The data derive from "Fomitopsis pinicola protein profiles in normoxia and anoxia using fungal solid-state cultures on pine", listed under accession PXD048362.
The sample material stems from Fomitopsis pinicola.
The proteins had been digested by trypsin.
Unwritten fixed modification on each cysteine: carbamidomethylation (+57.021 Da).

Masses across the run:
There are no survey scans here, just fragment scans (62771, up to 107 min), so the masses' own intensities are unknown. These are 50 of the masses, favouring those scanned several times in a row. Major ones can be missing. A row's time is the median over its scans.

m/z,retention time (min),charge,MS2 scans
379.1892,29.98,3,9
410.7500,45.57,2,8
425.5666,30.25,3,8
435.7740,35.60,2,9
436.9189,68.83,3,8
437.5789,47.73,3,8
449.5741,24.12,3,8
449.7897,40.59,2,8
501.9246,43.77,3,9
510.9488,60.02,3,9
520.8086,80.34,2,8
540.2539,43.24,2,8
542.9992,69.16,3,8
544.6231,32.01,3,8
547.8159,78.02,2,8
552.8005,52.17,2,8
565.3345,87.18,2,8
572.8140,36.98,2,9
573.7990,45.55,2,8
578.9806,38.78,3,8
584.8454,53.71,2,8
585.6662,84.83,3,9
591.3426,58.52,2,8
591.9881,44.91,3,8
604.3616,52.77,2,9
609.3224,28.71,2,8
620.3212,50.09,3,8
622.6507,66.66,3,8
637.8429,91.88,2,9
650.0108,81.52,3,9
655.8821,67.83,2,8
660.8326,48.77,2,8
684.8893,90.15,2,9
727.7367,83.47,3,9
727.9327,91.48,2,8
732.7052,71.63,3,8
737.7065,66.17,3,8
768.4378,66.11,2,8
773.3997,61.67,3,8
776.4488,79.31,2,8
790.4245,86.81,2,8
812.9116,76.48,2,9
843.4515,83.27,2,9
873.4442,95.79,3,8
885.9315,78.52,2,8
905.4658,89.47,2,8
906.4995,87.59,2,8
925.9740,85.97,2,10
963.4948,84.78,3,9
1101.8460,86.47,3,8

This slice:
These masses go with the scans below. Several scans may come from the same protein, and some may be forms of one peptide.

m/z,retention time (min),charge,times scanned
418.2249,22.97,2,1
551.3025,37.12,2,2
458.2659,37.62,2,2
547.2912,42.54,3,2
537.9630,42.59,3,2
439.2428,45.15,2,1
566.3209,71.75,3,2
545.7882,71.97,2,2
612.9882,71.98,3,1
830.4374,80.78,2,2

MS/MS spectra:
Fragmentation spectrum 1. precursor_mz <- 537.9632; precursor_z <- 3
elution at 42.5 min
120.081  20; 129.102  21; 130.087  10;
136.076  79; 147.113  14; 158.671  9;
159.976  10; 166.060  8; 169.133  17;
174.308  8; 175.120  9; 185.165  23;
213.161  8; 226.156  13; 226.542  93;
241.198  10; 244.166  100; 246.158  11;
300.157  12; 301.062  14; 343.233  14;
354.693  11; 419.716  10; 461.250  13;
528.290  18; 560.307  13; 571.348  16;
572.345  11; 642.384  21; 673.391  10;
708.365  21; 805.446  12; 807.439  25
Fragment annotation:
129.102 → y_1-H2O
130.087 → y_1-NH3
136.076 → imm Y
147.113 → y_1
185.165 → a_2
213.161 → b_2
226.156 → y_2-H2O
244.166 → y_2
300.157 → AVE internal
343.233 → y_3
354.693 → b_6(2+)
461.250 → b_4-H2O
571.348 → y_5
642.384 → y_6
708.365 → b_6
805.446 → y_7
807.439 → b_7
Proposed peptides:
1. VLEHTQVYAVEVPK - 99%
From: DnaJ-domain-containing protein (FOMPIDRAFT_1038836, S8DLY2, Fomitopsis schrenkii)

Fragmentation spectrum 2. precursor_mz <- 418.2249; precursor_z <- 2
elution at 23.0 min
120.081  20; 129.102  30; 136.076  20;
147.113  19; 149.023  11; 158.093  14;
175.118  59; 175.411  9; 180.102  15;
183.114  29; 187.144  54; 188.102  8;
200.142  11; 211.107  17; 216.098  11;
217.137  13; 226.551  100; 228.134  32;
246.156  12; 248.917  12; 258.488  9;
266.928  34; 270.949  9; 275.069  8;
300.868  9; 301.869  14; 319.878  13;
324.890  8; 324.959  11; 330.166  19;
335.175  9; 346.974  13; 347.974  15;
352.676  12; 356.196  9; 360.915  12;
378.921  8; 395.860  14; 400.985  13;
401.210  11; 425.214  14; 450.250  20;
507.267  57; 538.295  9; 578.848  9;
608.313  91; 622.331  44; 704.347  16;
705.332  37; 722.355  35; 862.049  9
Fragment annotation:
120.081 → imm F
158.093 → y_1-NH3
175.118 → y_1
188.102 → NT-CO internal
200.142 → a_2
211.107 → b_2-NH3
216.098 → NT internal
228.134 → b_2
246.156 → y_2
352.676 → y_7-H2O(2+)
425.214 → b_5-H2O
450.250 → y_4
507.267 → y_5
608.313 → y_6
704.347 → y_7-H2O
705.332 → y_7-NH3
722.355 → y_7
Proposed peptides:
1. LNTGGFAR - 99%
From: Cupin type-1 domain-containing protein (FOMPIDRAFT_281600, S8EDF3, Fomitopsis schrenkii)

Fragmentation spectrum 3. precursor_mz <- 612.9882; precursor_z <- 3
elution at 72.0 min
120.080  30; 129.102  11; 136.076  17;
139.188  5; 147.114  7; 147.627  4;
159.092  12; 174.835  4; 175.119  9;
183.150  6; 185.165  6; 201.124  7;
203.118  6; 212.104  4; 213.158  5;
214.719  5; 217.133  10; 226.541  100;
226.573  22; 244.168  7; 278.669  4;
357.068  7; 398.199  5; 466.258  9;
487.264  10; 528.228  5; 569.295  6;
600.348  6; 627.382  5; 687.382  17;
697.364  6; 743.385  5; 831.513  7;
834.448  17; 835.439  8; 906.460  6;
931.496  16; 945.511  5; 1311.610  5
Fragment annotation:
120.080 → imm F
175.119 → y_1
466.258 → y_8(2+)
487.264 → y_4
569.295 → b_5-H2O
600.348 → y_5
687.382 → y_6
834.448 → y_7
906.460 → b_8
931.496 → y_8
Proposed peptides:
1. KEDLTFTAPFSLNPTR - 90%
From: type I protein arginine methyltransferase (FOMPIDRAFT_1027698, S8EPR0, Fomitopsis schrenkii)

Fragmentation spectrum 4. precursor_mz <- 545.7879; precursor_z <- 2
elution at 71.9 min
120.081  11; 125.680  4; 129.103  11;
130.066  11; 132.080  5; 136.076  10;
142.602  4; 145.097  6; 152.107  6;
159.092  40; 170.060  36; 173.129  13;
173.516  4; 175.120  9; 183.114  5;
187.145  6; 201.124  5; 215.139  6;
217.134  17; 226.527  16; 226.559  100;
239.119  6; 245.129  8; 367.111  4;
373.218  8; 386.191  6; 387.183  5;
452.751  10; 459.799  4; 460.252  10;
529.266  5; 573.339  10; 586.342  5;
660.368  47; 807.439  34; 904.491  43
Fragment annotation:
120.081 → imm F
159.092 → imm W
173.129 → SL-CO internal
175.120 → y_1
183.114 → SL-H2O internal
201.124 → SL internal
217.134 → PF-CO internal
245.129 → PF internal
373.218 → y_3
452.751 → y_8(2+)
460.252 → y_4
573.339 → y_5
660.368 → y_6
807.439 → y_7
904.491 → y_8
Proposed peptides:
1. WPFSLSPTR - 99%
From: Cupin type-1 domain-containing protein (FOMPIDRAFT_281600, S8EDF3, Fomitopsis schrenkii)

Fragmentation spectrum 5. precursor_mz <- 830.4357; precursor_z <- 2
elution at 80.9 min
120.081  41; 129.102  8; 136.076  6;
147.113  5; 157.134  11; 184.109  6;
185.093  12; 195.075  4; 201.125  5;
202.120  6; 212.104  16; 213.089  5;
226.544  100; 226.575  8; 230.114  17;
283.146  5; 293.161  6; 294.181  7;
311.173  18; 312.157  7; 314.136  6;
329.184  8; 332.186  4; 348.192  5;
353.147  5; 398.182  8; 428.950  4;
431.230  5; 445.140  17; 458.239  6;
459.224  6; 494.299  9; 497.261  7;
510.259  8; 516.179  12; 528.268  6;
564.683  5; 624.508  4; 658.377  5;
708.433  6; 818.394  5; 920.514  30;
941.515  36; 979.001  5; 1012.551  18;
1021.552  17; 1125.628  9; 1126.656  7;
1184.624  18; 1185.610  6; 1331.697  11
Fragment annotation:
120.081 → imm F
129.102 → y_1-H2O
136.076 → imm Y
147.113 → y_1
201.125 → TV internal
202.120 → a_2
212.104 → b_2-H2O
213.089 → b_2-NH3
230.114 → b_2
294.181 → y_2
311.173 → b_3-H2O
312.157 → b_3-NH3
314.136 → TPD internal
329.184 → b_3
348.192 → TVF internal
458.239 → b_4-H2O
459.224 → b_4-NH3
494.299 → y_4
528.268 → PDTIT internal
708.433 → y_6
920.514 → y_8
1021.552 → y_9
1184.624 → y_10
1331.697 → y_11
Proposed peptides:
1. QTVFYTPDTITVFK - 99%
From: type I protein arginine methyltransferase (FOMPIDRAFT_1027698, S8EPR0, Fomitopsis schrenkii)

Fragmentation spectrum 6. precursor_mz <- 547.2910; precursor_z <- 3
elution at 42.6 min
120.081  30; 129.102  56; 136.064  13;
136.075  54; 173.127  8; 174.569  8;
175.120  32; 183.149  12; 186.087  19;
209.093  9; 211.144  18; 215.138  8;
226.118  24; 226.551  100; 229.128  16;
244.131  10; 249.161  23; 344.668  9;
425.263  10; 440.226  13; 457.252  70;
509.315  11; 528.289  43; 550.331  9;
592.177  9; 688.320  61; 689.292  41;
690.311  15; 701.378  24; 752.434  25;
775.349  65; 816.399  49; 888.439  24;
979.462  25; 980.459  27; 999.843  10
Fragment annotation:
175.120 → y_1
183.149 → PL-CO internal
186.087 → GQ internal
211.144 → PL internal
226.118 → b_2-H2O
229.128 → y_4(2+)
244.131 → b_2
344.668 → y_6(2+)
440.226 → y_4-NH3
457.252 → y_4
528.289 → y_5
550.331 → b_5-NH3
688.320 → y_6
752.434 → b_7
775.349 → y_7
888.439 → y_8
Proposed peptides:
1. DKPLIGQLSCAPNAR - 98%
From: type I protein arginine methyltransferase (FOMPIDRAFT_1027698, S8EPR0, Fomitopsis schrenkii)

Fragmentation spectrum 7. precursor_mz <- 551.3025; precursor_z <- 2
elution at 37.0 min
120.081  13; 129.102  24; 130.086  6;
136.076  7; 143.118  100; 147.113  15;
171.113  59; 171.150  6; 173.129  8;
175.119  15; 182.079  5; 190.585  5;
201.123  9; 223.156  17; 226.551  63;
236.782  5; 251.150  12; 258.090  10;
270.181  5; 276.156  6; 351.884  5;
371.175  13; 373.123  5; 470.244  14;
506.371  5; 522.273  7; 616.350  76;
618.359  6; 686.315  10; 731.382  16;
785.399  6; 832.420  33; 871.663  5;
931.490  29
Fragment annotation:
129.102 → y_1-H2O
130.086 → y_1-NH3
143.118 → a_2
147.113 → y_1
171.113 → b_2
173.129 → VT-CO internal
201.123 → VT internal
258.090 → PC internal
270.181 → b_3
371.175 → PCL internal
470.244 → PCLV internal
616.350 → y_5
731.382 → y_6
832.420 → y_7
931.490 → y_8
Proposed peptides:
1. AVVTDPCLVK - 99%
From: type I protein arginine methyltransferase (FOMPIDRAFT_1027698, S8EPR0, Fomitopsis schrenkii)

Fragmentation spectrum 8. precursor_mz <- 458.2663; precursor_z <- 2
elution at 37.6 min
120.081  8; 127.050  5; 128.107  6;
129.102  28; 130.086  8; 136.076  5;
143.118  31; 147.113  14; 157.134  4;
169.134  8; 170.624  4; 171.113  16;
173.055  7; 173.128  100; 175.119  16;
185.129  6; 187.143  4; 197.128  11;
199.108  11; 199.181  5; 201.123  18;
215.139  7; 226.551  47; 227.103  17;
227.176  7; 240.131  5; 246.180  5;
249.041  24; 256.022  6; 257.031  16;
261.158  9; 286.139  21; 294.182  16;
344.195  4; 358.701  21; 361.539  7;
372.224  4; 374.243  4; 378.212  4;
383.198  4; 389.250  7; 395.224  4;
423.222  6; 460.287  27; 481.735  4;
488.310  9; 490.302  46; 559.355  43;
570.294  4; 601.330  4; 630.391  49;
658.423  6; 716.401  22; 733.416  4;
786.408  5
Fragment annotation:
173.055 → b_2
175.119 → y_1
286.139 → b_3
372.224 → y_3-NH3
389.250 → y_3
460.287 → y_4
559.355 → y_5
630.391 → y_6
Proposed peptides:
1. GDIAVATLR - 80%
2. GDLAVATLR - 10%
3. GDLAVATIR - 10%
The I/L forms fit the peaks equally well.
From: NAD(P)-binding protein (DAEQUDRAFT_743805, A0A165SST1, Daedalea quercina)

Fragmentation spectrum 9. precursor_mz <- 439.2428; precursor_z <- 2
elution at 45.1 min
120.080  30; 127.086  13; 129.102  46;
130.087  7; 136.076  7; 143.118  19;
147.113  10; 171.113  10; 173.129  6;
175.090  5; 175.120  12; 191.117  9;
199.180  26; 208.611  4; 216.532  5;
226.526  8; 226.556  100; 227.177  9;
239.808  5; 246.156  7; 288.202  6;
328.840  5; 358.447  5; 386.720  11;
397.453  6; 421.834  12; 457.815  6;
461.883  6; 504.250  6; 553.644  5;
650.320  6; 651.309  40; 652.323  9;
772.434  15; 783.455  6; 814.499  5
Fragment annotation:
120.080 → imm F
175.120 → y_1
199.180 → a_2
227.177 → b_2
246.156 → y_2
504.250 → y_4
651.309 → y_5
Proposed peptides:
1. LLFEEAR - 40%
2. something else - 60%
From: AAA-domain-containing protein (DAEQUDRAFT_720825, A0A165UAB7, Daedalea quercina), if the peptide is right

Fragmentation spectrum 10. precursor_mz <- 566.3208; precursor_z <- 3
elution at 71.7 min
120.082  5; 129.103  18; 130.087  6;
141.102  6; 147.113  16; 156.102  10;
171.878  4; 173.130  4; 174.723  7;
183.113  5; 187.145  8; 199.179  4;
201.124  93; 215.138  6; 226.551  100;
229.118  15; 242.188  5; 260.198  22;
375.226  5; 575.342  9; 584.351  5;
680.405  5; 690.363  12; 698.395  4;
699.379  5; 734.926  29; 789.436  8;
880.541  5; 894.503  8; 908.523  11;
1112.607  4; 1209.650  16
Fragment annotation:
129.103 → y_1-H2O
130.087 → y_1-NH3
147.113 → y_1
201.124 → a_2
229.118 → b_2
242.188 → y_2-H2O
260.198 → y_2
375.226 → y_3
575.342 → y_5
690.363 → y_6
698.395 → b_6
734.926 → y_13(2+)
789.436 → y_7
908.523 → b_8
Proposed peptides:
1. DIALREPLVDTVDLK - 99%
From: type I protein arginine methyltransferase (FOMPIDRAFT_1027698, S8EPR0, Fomitopsis schrenkii)

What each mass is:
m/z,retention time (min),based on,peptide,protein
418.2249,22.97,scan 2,LNTGGFAR,Cupin type-1 domain-containing protein (S8EDF3)
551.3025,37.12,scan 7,AVVTDPCLVK,type I protein arginine methyltransferase (S8EPR0)
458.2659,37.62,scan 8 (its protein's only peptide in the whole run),GDIAVATLR (I or L uncertain),NAD(P)-binding protein (A0A165SST1) (rests on one peptide)
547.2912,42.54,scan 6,DKPLIGQLSCAPNAR,type I protein arginine methyltransferase (S8EPR0)
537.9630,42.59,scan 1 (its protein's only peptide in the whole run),VLEHTQVYAVEVPK,DnaJ-domain-containing protein (S8DLY2) (rests on one peptide)
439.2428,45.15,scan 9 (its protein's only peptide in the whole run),LLFEEAR (only a guess),"AAA-domain-containing protein (A0A165UAB7), if the peptide is right (rests on one peptide)"
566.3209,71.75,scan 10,DIALREPLVDTVDLK,type I protein arginine methyltransferase (S8EPR0)
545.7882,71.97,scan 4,WPFSLSPTR,Cupin type-1 domain-containing protein (S8EDF3)
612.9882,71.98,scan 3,KEDLTFTAPFSLNPTR,type I protein arginine methyltransferase (S8EPR0)
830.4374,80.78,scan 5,QTVFYTPDTITVFK,type I protein arginine methyltransferase (S8EPR0)

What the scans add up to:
- Scans 2 and 4: 2 peptides of Cupin type-1 domain-containing protein (FOMPIDRAFT_281600, S8EDF3, Fomitopsis schrenkii). These scans cover residues 104-120 of its 440 residues.
- Scans 3, 5, 6, 7 and 10: 5 peptides of type I protein arginine methyltransferase (FOMPIDRAFT_1027698, S8EPR0, Fomitopsis schrenkii). These scans cover residues 200-224, 233-248 and 285-313 of its 339 residues.